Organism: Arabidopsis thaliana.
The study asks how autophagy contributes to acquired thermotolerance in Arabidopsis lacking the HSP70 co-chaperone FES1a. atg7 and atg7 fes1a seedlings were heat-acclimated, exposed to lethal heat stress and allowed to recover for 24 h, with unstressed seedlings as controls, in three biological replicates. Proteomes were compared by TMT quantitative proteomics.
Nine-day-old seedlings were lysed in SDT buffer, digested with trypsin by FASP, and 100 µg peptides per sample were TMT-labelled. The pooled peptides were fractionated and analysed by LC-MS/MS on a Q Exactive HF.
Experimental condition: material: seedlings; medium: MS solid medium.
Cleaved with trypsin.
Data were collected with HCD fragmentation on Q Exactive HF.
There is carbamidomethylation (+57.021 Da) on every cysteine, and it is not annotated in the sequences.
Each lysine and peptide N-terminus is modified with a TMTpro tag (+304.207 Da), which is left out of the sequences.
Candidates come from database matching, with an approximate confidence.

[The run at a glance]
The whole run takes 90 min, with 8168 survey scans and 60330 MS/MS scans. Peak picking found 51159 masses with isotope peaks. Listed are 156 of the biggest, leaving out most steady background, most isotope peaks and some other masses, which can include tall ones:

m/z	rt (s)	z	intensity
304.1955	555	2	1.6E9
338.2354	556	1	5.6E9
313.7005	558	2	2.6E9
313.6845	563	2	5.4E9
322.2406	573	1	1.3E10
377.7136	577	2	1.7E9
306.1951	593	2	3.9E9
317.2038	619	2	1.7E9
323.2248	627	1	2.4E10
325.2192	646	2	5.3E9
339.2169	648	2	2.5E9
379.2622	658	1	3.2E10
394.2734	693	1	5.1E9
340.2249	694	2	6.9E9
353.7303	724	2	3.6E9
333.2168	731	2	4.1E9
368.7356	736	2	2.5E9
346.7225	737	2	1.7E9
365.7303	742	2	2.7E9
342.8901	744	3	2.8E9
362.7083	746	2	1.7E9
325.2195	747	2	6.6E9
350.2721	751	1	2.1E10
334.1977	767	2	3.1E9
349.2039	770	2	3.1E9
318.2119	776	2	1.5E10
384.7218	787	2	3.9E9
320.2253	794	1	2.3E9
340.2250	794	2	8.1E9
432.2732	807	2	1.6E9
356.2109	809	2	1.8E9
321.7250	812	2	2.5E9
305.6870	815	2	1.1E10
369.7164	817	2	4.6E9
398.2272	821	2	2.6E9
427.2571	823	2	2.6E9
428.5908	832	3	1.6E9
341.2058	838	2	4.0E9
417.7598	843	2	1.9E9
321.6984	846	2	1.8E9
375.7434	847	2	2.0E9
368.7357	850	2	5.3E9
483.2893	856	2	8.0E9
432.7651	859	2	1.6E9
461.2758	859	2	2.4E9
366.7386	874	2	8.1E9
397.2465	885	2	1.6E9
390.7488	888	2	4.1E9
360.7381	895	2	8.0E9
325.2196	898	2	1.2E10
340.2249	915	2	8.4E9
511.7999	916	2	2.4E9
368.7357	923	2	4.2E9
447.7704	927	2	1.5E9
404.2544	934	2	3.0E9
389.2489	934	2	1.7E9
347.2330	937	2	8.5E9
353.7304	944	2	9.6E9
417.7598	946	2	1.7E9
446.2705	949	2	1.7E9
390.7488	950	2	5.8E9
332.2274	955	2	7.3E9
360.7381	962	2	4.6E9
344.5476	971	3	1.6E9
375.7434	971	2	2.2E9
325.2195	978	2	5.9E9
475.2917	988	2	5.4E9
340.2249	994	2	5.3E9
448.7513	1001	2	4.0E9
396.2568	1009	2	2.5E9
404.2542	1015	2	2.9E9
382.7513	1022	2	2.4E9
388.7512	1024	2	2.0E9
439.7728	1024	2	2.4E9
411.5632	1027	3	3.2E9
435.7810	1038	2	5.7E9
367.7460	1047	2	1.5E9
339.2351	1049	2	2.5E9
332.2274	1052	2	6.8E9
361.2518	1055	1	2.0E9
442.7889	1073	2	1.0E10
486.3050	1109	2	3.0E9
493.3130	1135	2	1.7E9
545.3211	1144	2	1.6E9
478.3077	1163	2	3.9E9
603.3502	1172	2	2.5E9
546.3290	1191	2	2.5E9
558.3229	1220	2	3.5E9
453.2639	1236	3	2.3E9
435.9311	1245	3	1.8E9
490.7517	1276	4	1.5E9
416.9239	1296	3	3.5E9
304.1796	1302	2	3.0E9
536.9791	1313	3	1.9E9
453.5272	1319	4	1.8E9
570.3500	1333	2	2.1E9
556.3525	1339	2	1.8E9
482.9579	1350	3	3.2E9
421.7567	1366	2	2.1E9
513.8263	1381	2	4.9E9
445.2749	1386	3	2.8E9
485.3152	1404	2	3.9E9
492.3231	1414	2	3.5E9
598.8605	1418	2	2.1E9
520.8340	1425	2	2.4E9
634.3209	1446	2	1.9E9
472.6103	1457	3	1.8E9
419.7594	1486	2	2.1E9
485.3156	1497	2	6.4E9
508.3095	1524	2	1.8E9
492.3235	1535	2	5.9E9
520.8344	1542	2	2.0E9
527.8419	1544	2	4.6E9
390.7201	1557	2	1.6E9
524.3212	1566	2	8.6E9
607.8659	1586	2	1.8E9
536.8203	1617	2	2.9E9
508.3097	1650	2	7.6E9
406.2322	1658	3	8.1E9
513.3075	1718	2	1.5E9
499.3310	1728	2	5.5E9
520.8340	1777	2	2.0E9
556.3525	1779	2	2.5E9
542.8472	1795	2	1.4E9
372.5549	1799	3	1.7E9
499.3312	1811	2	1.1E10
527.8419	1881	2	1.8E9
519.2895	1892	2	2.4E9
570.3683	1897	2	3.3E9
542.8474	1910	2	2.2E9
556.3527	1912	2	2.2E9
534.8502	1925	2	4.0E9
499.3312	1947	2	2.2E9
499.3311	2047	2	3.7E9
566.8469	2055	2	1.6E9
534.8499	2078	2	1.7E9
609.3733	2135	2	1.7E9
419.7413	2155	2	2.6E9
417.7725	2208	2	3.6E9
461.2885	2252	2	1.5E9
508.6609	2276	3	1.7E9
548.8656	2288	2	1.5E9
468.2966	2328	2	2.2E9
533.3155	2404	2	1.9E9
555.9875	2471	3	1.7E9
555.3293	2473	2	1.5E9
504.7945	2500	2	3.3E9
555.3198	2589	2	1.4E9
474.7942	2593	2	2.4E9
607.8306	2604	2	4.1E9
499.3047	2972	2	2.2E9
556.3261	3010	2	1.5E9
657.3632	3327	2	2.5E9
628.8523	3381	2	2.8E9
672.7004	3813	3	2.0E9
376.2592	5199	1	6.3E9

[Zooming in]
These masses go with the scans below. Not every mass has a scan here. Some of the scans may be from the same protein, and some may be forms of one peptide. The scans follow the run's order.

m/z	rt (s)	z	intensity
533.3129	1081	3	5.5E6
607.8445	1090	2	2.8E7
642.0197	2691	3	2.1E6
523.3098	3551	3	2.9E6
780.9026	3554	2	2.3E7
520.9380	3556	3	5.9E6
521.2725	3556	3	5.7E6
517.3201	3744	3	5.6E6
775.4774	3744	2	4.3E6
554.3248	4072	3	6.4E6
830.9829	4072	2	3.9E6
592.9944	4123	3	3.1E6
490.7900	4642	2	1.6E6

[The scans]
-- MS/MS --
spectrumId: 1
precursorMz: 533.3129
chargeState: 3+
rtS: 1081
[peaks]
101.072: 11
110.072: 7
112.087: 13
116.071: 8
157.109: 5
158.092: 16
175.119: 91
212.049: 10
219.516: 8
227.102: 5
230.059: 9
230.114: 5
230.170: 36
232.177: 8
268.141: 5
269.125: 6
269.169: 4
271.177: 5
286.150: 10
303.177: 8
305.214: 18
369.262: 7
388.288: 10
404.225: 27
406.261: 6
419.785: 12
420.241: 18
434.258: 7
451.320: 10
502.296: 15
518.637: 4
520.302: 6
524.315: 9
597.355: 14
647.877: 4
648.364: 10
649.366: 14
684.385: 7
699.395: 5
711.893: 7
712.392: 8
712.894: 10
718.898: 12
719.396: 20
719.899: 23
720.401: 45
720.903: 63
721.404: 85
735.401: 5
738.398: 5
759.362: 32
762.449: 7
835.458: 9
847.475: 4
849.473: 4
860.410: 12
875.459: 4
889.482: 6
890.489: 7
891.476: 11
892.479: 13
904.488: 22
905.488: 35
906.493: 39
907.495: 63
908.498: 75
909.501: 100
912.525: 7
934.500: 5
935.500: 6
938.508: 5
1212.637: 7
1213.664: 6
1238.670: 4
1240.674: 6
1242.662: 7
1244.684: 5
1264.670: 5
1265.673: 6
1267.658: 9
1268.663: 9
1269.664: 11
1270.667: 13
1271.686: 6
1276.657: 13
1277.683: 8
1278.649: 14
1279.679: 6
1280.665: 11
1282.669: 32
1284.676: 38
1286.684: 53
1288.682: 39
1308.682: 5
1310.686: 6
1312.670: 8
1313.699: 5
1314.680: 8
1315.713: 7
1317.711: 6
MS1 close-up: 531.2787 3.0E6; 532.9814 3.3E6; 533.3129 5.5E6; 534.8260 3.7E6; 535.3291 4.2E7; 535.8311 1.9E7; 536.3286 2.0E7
Proposed sequence: KTPEETQR selected as M+1 [probable]
Ions assigned:
101.07	Imm-Q
112.09	Imm-R-17
157.11	y1-18
158.09	y1-17
175.12	y1
286.15	y2-17
303.18	y2
305.21	whole tag
369.26	b1^2+
404.23	y3
419.79	b2^2+
524.32	b4-17^2+
597.36	b5^2+
647.88	b6^2+
759.36	y6
860.41	y7

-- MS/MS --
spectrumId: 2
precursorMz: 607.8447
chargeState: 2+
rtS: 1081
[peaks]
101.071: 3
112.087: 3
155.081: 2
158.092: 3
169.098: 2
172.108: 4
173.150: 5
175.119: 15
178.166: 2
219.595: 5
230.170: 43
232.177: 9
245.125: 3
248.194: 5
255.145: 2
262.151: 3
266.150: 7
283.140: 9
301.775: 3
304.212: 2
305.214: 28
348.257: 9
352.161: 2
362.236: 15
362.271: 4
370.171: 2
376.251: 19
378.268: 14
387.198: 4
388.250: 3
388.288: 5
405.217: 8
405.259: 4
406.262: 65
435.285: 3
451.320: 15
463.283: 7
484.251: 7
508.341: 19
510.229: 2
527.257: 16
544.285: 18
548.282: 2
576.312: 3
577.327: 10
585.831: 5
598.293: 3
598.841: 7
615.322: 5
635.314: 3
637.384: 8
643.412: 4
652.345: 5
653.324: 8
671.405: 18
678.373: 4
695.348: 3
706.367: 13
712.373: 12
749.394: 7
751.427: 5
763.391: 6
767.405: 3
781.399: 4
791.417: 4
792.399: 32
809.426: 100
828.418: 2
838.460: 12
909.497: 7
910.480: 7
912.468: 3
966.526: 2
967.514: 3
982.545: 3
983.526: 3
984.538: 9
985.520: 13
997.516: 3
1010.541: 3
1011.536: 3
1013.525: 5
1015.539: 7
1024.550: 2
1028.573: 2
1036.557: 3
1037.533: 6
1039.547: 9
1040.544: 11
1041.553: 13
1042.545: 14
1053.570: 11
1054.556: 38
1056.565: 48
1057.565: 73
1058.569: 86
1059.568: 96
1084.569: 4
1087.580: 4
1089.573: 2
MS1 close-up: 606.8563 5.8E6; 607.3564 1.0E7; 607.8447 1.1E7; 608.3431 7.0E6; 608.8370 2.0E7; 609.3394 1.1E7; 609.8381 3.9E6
Proposed sequence: TPPAPGQSR [secure]
Ions assigned:
101.07	Imm-Q
112.09	Imm-R-17
158.09	y1-17
175.12	y1
245.13	y2-17
262.15	y2
266.15	int PPA
283.14	int PGQ
305.21	whole tag
370.17	int PGQS
378.27	a1
405.22	y8^2+
406.26	b1
527.26	y5-17
544.29	y5
548.28	int PPAPGQ
598.29	y6-17
598.84	prec-18^2+
615.32	y6
643.41	a4
671.41	b4
695.35	y7-17
712.37	y7
791.42	y8-18
792.40	y8-17
809.43	y8

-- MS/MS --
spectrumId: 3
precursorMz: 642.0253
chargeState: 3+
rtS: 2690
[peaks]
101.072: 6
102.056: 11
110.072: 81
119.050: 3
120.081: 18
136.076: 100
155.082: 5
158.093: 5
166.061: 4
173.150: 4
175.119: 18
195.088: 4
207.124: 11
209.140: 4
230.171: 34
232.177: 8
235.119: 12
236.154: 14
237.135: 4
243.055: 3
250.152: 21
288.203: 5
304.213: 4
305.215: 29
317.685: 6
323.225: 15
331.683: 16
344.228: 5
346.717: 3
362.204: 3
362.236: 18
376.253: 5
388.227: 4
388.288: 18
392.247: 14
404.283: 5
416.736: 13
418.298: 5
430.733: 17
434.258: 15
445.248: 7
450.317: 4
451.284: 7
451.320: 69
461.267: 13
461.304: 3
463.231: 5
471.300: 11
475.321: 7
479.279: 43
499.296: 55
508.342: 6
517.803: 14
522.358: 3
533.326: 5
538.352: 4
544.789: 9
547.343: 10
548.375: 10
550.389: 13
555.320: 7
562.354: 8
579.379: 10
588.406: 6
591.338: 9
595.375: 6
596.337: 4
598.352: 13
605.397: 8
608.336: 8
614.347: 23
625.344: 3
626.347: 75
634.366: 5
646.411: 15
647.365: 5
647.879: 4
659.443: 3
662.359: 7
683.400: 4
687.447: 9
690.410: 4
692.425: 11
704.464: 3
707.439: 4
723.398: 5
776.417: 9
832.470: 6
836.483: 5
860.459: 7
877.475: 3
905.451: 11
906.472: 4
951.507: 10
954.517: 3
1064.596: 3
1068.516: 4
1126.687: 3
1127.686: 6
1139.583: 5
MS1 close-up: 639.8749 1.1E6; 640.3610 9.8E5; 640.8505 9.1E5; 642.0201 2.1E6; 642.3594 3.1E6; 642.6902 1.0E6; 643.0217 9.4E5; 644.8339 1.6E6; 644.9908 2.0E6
Proposed sequence: SSFPHIDEQQK [probable]
Ions assigned:
101.07	Imm-Q
102.06	Imm-E
110.07	Imm-H
120.08	Imm-F
305.22	whole tag
392.25	b1
430.73	b5^2+
451.28	a2
451.32	y1
461.27	b2-18
463.23	int PHID
479.28	b2
544.79	b7^2+
562.35	y2-17
579.38	y2
598.35	a3
608.34	b3-18
626.35	b3
690.41	y3-17
707.44	y3
723.40	b4
832.47	a5
836.48	y4
860.46	b5
951.51	y5
1064.60	y6

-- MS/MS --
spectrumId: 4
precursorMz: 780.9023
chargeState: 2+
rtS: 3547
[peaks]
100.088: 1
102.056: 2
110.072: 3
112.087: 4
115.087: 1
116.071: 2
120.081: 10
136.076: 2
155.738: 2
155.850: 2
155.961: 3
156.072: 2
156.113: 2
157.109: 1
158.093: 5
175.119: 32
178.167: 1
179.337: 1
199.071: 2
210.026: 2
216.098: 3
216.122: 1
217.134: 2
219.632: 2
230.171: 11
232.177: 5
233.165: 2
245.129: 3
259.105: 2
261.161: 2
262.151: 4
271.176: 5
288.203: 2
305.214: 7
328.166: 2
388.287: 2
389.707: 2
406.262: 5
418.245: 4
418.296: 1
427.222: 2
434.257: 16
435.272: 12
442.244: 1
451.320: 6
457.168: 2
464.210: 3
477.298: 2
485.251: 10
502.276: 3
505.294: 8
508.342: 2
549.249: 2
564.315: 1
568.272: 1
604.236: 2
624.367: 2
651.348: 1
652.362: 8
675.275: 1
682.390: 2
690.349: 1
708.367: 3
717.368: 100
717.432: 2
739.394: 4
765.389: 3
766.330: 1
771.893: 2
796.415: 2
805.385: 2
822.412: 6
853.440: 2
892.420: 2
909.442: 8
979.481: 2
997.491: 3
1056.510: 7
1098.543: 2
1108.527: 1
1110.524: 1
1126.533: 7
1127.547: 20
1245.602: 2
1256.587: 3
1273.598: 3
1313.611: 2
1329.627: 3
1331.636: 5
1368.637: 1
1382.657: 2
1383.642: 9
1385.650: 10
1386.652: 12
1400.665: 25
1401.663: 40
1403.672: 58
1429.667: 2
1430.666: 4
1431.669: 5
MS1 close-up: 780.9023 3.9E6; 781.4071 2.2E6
Proposed sequence: EAFSGGGSEFLR [secure]
Ions assigned:
102.06	Imm-E
112.09	Imm-R-17
120.08	Imm-F
157.11	y1-18
158.09	y1-17
175.12	y1
259.11	int SGGG
271.18	y2-17
288.20	y2
305.21	whole tag
406.26	a1
418.25	y3-17
434.26	b1
435.27	y3
477.30	a2
505.29	b2
564.32	y4
624.37	a3
651.35	y5
652.36	b3
708.37	y6
739.39	b4
765.39	y7
771.89	prec-18^2+
796.42	b5
805.39	y8-17
822.41	y8
853.44	b6
892.42	y9-17
909.44	y9
979.48	b8-18
997.49	b8
1056.51	y10
1098.54	a9
1108.53	b9-18
1110.52	y11-17
1126.53	b9
1127.55	y11
1245.60	a10
1273.60	b10

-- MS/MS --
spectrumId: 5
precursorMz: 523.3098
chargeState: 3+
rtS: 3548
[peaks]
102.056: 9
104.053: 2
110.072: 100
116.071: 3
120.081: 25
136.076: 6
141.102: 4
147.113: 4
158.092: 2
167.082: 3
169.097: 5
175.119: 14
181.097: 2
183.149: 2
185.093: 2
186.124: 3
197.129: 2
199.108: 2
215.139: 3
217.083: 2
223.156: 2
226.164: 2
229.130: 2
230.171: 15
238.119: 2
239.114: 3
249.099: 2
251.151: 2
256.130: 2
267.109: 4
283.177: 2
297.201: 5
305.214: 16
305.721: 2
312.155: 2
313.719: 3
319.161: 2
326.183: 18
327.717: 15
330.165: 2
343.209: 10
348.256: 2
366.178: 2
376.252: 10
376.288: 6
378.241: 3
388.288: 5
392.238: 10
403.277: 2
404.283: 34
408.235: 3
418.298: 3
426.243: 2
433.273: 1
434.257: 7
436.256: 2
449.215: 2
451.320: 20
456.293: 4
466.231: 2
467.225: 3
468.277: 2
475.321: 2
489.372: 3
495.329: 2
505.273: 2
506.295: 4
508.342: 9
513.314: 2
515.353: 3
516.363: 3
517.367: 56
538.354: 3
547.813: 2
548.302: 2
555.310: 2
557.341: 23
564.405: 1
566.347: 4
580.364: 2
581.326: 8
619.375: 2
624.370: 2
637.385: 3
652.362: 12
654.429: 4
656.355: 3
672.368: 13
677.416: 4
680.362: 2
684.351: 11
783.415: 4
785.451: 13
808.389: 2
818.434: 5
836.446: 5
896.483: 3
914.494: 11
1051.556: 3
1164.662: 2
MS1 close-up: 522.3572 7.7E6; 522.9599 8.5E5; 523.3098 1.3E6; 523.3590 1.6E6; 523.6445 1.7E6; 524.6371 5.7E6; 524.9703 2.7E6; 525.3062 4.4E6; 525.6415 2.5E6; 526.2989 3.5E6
Proposed sequence: VLHELDTLPAR [secure]
Ions assigned:
102.06	Imm-E
110.07	Imm-H
141.10	int PA-28
158.09	y1-17
169.10	int PA
175.12	y1
197.13	int TL-18
215.14	int TL
217.08	int DT
223.16	int LH-28
229.13	y2-17
239.11	int HE-28
249.10	int HE-18
251.15	int LH
267.11	int HE
305.21	whole tag
312.16	int LDT-18
326.18	y3-17
327.72	b3^2+
330.17	int LDT
343.21	y3
376.29	a1
392.24	b4^2+
404.28	b1
456.29	y4
489.37	a2
506.30	b6^2+
517.37	b2
547.81	b7-18^2+
557.34	y5
654.43	b3
672.37	y6
785.45	y7
896.48	y8-18
914.49	y8
1051.56	y9

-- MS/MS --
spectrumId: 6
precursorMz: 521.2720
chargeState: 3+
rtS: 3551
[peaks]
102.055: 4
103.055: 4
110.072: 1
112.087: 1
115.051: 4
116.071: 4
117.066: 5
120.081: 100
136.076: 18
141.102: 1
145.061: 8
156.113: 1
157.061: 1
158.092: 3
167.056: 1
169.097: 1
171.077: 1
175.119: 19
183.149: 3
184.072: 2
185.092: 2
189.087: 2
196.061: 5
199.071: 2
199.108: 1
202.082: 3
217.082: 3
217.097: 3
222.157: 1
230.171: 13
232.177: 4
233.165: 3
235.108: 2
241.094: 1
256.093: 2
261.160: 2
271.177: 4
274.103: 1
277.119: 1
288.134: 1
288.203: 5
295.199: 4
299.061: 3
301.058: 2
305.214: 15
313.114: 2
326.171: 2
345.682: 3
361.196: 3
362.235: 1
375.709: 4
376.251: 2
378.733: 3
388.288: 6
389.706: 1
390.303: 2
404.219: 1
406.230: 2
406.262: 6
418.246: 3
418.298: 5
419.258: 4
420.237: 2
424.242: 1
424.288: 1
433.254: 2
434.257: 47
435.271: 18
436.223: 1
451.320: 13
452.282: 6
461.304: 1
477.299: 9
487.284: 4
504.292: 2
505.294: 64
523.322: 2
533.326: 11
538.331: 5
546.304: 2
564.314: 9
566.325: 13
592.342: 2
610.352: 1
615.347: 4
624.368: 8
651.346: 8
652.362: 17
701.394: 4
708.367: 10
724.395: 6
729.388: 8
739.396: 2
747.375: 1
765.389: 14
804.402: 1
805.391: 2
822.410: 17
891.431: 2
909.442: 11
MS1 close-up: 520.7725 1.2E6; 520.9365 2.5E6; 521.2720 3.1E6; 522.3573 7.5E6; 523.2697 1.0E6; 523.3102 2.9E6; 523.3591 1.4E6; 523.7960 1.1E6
Proposed sequence: EAFSGGGSEFLR selected as M+1 [secure]
Ions assigned:
102.06	Imm-E
112.09	Imm-R-17
115.05	int GG
117.07	int SG-28
120.08	Imm-F
145.06	int SG
158.09	y1-17
175.12	y1
184.07	int SGG-18
189.09	int SE-28
199.07	int SE-18
202.08	int SGG
217.08	int SE
217.10	int FS-18
233.17	int FL-28
235.11	int FS
256.09	int GSE-18
261.16	int FL
271.18	y2-17
274.10	int GSE
277.12	int EF
288.20	y2
305.21	whole tag
345.68	y6-18^2+
406.26	a1
418.25	y3-17
434.26	b1
435.27	y3
477.30	a2
487.28	b2-18
505.29	b2
546.30	y4-18
564.31	y4
624.37	a3
651.35	y5
652.36	b3
708.37	y6
739.40	b4
747.38	y7-18
765.39	y7
804.40	y8-18
805.39	y8-17
822.41	y8
891.43	y9-18
909.44	y9

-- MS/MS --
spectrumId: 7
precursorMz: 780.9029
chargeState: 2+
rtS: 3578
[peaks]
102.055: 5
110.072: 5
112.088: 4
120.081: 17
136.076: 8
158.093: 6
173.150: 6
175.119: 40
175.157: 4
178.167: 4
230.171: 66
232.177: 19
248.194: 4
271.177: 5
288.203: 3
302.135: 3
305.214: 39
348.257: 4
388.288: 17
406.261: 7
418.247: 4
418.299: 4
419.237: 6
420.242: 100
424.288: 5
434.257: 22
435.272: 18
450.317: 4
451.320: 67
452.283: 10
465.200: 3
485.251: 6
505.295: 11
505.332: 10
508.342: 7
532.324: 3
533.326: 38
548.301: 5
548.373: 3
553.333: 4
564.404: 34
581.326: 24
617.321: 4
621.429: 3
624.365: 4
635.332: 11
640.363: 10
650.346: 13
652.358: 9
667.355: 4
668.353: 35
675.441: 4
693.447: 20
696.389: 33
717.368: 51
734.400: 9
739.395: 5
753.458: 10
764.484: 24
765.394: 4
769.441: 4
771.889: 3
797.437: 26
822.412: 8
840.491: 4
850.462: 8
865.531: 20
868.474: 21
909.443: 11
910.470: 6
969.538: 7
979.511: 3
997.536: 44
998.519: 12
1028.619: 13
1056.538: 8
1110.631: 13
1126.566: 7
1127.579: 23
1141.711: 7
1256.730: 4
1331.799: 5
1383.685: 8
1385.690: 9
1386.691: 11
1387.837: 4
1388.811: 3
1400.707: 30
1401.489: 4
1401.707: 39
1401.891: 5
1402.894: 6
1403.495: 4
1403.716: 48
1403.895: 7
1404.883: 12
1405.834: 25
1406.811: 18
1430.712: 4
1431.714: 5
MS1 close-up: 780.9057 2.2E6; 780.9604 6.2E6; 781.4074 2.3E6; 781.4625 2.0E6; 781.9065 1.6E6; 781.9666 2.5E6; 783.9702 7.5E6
Same precursor as scan 4. The peaks in common include scan 4's b3, b4, y1, y2, y3, y7, y8 and y9.
Proposed sequence: EAFSGGGSEFLR [probable]
Ions assigned:
102.06	Imm-E
112.09	Imm-R-17
120.08	Imm-F
158.09	y1-17
175.12	y1
271.18	y2-17
288.20	y2
305.21	whole tag
406.26	a1
418.25	y3-17
434.26	b1
435.27	y3
505.30	b2
624.37	a3
652.36	b3
739.40	b4
765.39	y7
822.41	y8
909.44	y9
1386.69	b11
Looks chimeric with: DIYTAELK (2+, m/z 780.96): y1 451.32, b2 533.33, y2 564.40, y3 693.45, b3 696.39, y4 764.48, b4 797.44, y5 865.53, b5 868.47

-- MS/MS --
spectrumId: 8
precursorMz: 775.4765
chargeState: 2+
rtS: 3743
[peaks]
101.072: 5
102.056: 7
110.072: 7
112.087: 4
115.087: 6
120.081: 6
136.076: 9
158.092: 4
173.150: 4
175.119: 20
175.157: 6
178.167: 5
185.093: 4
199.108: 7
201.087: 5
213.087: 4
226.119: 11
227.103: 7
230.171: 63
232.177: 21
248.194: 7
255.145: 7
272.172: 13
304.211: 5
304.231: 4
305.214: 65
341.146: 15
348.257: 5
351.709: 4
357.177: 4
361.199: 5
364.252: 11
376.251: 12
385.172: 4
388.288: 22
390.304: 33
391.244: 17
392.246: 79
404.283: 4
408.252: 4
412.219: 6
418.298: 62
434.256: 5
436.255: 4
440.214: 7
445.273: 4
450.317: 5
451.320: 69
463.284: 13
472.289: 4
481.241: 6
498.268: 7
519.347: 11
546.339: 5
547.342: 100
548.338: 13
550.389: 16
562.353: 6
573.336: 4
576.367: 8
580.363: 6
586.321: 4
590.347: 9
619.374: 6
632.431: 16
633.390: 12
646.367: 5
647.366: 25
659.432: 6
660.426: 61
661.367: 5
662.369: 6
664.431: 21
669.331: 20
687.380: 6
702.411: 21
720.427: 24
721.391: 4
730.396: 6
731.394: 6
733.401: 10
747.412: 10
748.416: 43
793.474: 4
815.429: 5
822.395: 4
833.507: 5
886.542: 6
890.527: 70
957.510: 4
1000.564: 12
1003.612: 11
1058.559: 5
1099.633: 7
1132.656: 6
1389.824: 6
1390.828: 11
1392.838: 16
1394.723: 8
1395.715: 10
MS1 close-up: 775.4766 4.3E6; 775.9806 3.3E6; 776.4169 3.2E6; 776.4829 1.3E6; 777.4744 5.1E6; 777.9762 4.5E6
Proposed sequence: IELPENVK [secure]
Ions assigned:
102.06	Imm-E
305.21	whole tag
341.15	int PEN
390.30	a1
418.30	b1
440.21	int PENV
451.32	y1
519.35	a2
547.34	b2
550.39	y2
632.43	a3
660.43	b3
664.43	y3
793.47	y4
890.53	y5
1000.56	b6
1003.61	y6
1099.63	b7
1132.66	y7

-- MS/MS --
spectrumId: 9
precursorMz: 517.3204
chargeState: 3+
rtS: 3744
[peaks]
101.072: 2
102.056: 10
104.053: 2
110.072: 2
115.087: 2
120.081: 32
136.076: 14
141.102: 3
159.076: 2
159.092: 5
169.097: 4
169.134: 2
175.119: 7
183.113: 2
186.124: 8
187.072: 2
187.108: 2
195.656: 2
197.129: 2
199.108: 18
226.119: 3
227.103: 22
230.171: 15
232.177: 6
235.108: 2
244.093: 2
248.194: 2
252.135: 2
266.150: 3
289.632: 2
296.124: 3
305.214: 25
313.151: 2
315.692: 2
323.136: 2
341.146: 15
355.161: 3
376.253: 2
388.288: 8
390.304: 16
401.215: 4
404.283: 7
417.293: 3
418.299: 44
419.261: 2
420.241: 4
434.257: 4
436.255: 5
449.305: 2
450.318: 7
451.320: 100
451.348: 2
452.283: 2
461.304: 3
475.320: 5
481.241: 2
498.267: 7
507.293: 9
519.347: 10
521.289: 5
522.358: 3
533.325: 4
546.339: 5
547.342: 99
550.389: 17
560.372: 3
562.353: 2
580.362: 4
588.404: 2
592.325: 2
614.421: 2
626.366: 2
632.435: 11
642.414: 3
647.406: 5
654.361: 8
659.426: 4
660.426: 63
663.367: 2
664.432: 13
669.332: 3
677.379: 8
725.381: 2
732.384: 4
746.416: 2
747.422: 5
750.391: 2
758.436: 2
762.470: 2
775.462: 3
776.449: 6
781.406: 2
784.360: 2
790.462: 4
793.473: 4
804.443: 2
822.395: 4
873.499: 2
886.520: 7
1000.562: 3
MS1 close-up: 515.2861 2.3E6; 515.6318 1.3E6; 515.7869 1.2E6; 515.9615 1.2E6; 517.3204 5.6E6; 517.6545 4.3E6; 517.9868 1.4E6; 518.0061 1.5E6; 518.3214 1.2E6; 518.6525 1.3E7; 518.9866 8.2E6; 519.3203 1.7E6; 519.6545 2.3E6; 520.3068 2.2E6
Same neutral mass as scan 8, in a different charge state and at about the same time. Shared peaks include that scan's b1, b2, b3, b6, y1, y2, y3 and y4.
Proposed sequence: IELPENVK [secure]
Ions assigned:
102.06	Imm-E
199.11	int PE-28
227.10	int PE
244.09	int EN
305.21	whole tag
323.14	int PEN-18
341.15	int PEN
390.30	a1
418.30	b1
451.32	y1
519.35	a2
547.34	b2
550.39	y2
632.44	a3
642.41	b3-18
647.41	y3-17
660.43	b3
664.43	y3
775.46	y4-18
776.45	y4-17
793.47	y4
873.50	y5-17
886.52	b5
1000.56	b6

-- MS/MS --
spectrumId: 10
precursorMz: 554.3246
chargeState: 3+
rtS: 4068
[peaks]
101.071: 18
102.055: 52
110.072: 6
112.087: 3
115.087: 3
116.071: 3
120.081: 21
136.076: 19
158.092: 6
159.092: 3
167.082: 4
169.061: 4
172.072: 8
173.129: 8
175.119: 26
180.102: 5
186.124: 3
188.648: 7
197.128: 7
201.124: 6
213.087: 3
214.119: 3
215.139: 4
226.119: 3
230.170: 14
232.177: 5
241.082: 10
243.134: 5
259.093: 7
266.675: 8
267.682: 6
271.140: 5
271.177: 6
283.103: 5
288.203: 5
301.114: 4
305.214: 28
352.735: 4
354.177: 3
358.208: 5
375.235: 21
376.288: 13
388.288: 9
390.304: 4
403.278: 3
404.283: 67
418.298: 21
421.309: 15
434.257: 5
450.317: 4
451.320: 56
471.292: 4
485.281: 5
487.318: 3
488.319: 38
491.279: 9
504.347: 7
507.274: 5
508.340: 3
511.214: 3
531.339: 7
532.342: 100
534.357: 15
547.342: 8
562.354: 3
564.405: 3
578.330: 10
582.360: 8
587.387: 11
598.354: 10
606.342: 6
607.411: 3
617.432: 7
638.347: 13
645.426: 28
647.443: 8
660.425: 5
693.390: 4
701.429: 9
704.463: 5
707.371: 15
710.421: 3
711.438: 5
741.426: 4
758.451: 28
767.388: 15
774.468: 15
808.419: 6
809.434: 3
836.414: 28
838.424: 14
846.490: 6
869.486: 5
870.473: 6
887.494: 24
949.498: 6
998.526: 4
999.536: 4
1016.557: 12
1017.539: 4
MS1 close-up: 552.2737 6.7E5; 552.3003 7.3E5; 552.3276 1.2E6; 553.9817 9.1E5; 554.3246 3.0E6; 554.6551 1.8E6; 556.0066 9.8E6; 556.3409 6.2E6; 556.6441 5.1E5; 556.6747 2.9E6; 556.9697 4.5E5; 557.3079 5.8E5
Proposed sequence: VQIEEGNVLSIR [secure]
Ions assigned:
101.07	Imm-Q
102.06	Imm-E
112.09	Imm-R-17
158.09	y1-17
172.07	int GN
173.13	int LS-28
175.12	y1
186.12	int NV-28
201.12	int LS
214.12	int NV
215.14	int IE-28
241.08	int EE-18
243.13	int IE
259.09	int EE
271.14	int GNV
271.18	y2-17
283.10	int EGN-18
288.20	y2
301.11	int EGN
305.21	whole tag
358.21	y3-17
375.24	y3
376.29	a1
404.28	b1
471.29	y4-17
488.32	y4
504.35	a2
532.34	b2
587.39	y5
617.43	a3
645.43	b3
701.43	y6
741.43	y7-17
758.45	y7
774.47	b4
869.49	y8-18
870.47	y8-17
887.49	y8
998.53	y9-18
999.54	y9-18 isotope

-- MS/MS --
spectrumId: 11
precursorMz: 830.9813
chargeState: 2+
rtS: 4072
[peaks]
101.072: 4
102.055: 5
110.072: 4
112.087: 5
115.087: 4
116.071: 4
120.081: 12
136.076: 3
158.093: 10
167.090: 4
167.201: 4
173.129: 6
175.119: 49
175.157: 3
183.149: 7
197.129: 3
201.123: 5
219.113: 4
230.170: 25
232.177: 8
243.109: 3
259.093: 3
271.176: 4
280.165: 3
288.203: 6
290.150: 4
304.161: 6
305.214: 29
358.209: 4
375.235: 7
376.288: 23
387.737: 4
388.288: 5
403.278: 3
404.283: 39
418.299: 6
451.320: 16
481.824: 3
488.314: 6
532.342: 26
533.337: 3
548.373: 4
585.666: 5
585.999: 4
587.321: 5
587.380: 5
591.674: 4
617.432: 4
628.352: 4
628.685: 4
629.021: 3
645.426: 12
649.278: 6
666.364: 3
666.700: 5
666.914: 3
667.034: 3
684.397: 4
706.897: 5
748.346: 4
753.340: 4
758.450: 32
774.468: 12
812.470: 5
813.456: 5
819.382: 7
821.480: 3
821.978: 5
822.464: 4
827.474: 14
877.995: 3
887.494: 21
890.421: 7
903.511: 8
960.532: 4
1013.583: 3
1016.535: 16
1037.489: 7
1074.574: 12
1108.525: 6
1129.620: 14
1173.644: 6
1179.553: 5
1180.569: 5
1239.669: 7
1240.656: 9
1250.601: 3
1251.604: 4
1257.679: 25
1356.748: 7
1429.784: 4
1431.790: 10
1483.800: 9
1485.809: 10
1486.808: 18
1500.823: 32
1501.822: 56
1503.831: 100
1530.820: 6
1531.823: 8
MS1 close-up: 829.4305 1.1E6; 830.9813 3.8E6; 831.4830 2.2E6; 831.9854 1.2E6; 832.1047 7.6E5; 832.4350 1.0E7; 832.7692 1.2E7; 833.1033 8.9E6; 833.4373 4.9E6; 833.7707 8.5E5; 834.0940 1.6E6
Same neutral mass as scan 10, at another charge and at about the same time. Shared peaks include scan 10's b3, b4, y1, y2, y3, y4, y7 and y8.
Proposed sequence: VQIEEGNVLSIR [secure]
Ions assigned:
101.07	Imm-Q
102.06	Imm-E
112.09	Imm-R-17
158.09	y1-17
175.12	y1
271.18	y2-17
288.20	y2
305.21	whole tag
358.21	y3-17
375.24	y3
376.29	a1
404.28	b1
488.31	y4
532.34	b2
617.43	a3
645.43	b3
684.40	y6-17
758.45	y7
774.47	b4
821.98	prec-18^2+
822.46	prec-17^2+
887.49	y8
903.51	b5
960.53	b6
1016.54	y9
1074.57	b7
1129.62	y10
1173.64	b8
1239.67	y11-18
1240.66	y11-17
1257.68	y11

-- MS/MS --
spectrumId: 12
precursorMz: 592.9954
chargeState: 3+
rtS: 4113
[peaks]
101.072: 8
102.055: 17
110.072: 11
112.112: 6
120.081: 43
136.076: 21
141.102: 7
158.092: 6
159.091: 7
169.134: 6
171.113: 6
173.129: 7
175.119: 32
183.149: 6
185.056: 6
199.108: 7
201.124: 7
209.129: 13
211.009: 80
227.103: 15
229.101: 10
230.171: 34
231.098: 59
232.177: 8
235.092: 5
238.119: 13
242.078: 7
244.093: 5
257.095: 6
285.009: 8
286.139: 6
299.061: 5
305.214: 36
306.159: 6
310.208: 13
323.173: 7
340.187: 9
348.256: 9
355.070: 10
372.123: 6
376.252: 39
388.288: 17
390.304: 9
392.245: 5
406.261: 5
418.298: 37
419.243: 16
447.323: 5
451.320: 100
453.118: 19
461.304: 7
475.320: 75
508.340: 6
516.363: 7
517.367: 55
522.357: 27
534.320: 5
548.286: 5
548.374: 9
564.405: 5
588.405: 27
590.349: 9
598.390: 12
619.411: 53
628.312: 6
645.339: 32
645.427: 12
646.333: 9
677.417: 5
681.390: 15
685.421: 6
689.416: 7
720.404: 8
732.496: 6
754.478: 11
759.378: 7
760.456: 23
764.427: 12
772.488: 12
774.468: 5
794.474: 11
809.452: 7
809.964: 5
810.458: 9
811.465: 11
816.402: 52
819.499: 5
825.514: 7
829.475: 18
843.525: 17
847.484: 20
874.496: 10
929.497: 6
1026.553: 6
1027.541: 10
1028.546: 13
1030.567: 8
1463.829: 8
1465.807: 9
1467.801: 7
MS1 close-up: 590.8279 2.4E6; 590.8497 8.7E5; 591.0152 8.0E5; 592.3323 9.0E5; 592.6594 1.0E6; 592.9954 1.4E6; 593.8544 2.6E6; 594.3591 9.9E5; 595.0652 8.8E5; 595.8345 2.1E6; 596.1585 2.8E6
Proposed sequence: AVLGDSIGNPELMR selected as M+1 [secure]
Ions assigned:
102.06	Imm-E
158.09	y1-17
175.12	y1
286.14	int LGD
305.21	whole tag
306.16	y2
323.17	y5^2+
340.19	int PEL
348.26	a1
376.25	b1
419.24	y3
447.32	a2
475.32	b2
548.29	y4
588.41	b3
628.31	y5-17
645.34	y5
645.43	b4
759.38	y6
760.46	b5
816.40	y7
829.48	b6-18
847.48	b6

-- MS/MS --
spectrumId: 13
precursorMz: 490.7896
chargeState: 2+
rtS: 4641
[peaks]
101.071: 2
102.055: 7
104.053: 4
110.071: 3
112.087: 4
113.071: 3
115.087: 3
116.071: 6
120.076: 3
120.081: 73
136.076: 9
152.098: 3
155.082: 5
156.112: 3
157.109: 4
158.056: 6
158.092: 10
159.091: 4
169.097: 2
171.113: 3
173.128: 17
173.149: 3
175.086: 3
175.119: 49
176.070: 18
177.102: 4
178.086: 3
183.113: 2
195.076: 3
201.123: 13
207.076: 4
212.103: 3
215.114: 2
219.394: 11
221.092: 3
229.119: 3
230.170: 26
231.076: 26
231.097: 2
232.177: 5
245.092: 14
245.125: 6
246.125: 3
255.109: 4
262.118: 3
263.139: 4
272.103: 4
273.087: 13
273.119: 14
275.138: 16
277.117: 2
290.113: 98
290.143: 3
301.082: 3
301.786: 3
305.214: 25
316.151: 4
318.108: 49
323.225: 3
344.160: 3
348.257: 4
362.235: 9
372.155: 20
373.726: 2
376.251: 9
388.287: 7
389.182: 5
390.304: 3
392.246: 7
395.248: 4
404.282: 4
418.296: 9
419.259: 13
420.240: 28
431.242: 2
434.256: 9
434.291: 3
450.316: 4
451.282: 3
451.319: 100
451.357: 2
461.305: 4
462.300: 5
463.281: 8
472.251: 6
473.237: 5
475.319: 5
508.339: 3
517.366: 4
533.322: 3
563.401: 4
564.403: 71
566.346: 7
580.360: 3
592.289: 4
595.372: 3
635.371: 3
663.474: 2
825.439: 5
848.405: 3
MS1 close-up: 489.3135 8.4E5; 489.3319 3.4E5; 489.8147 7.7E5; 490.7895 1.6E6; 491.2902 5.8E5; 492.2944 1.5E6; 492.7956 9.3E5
Proposed sequence: unknown

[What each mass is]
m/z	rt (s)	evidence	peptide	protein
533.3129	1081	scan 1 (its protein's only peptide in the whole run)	KTPEETQR selected as M+1	GAD4 (or a close relative) (rests on one peptide)
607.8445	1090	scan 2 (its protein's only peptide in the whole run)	TPPAPGQSR	hypothetical protein (A0A7G2EJD8) (rests on one peptide)
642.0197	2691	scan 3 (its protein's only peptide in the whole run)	SSFPHIDEQQK	PAT1 (rests on one peptide)
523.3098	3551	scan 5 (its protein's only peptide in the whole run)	VLHELDTLPAR	GAD4 (or a close relative) (rests on one peptide)
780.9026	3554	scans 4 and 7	EAFSGGGSEFLR	HSP15.7
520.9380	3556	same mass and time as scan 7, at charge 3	EAFSGGGSEFLR	HSP15.7
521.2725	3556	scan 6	EAFSGGGSEFLR selected as M+1	HSP15.7
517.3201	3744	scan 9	IELPENVK	HSP15.7
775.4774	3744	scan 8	IELPENVK	HSP15.7
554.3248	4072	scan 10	VQIEEGNVLSIR	HSP15.7
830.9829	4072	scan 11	VQIEEGNVLSIR	HSP15.7
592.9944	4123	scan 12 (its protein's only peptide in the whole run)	AVLGDSIGNPELMR selected as M+1	At5g08400/F8L15_130 (Q8VZD1) (rests on one peptide)
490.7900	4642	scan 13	no label	-

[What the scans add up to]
- Scans 1 and 5: 2 peptides of Glutamate decarboxylase 4 (GAD4, Q9ZPS3). These scans cover residues 440-450 and 465-472 of its 493 residues. Each could also come from a close relative.
- Scans 4, 6, 7, 8, 9, 10 and 11: 3 peptides of 15.7 kDa heat shock protein, peroxisomal (HSP15.7, Q9FHQ3). These scans cover residues 49-60, 80-91 and 93-100 of its 137 residues.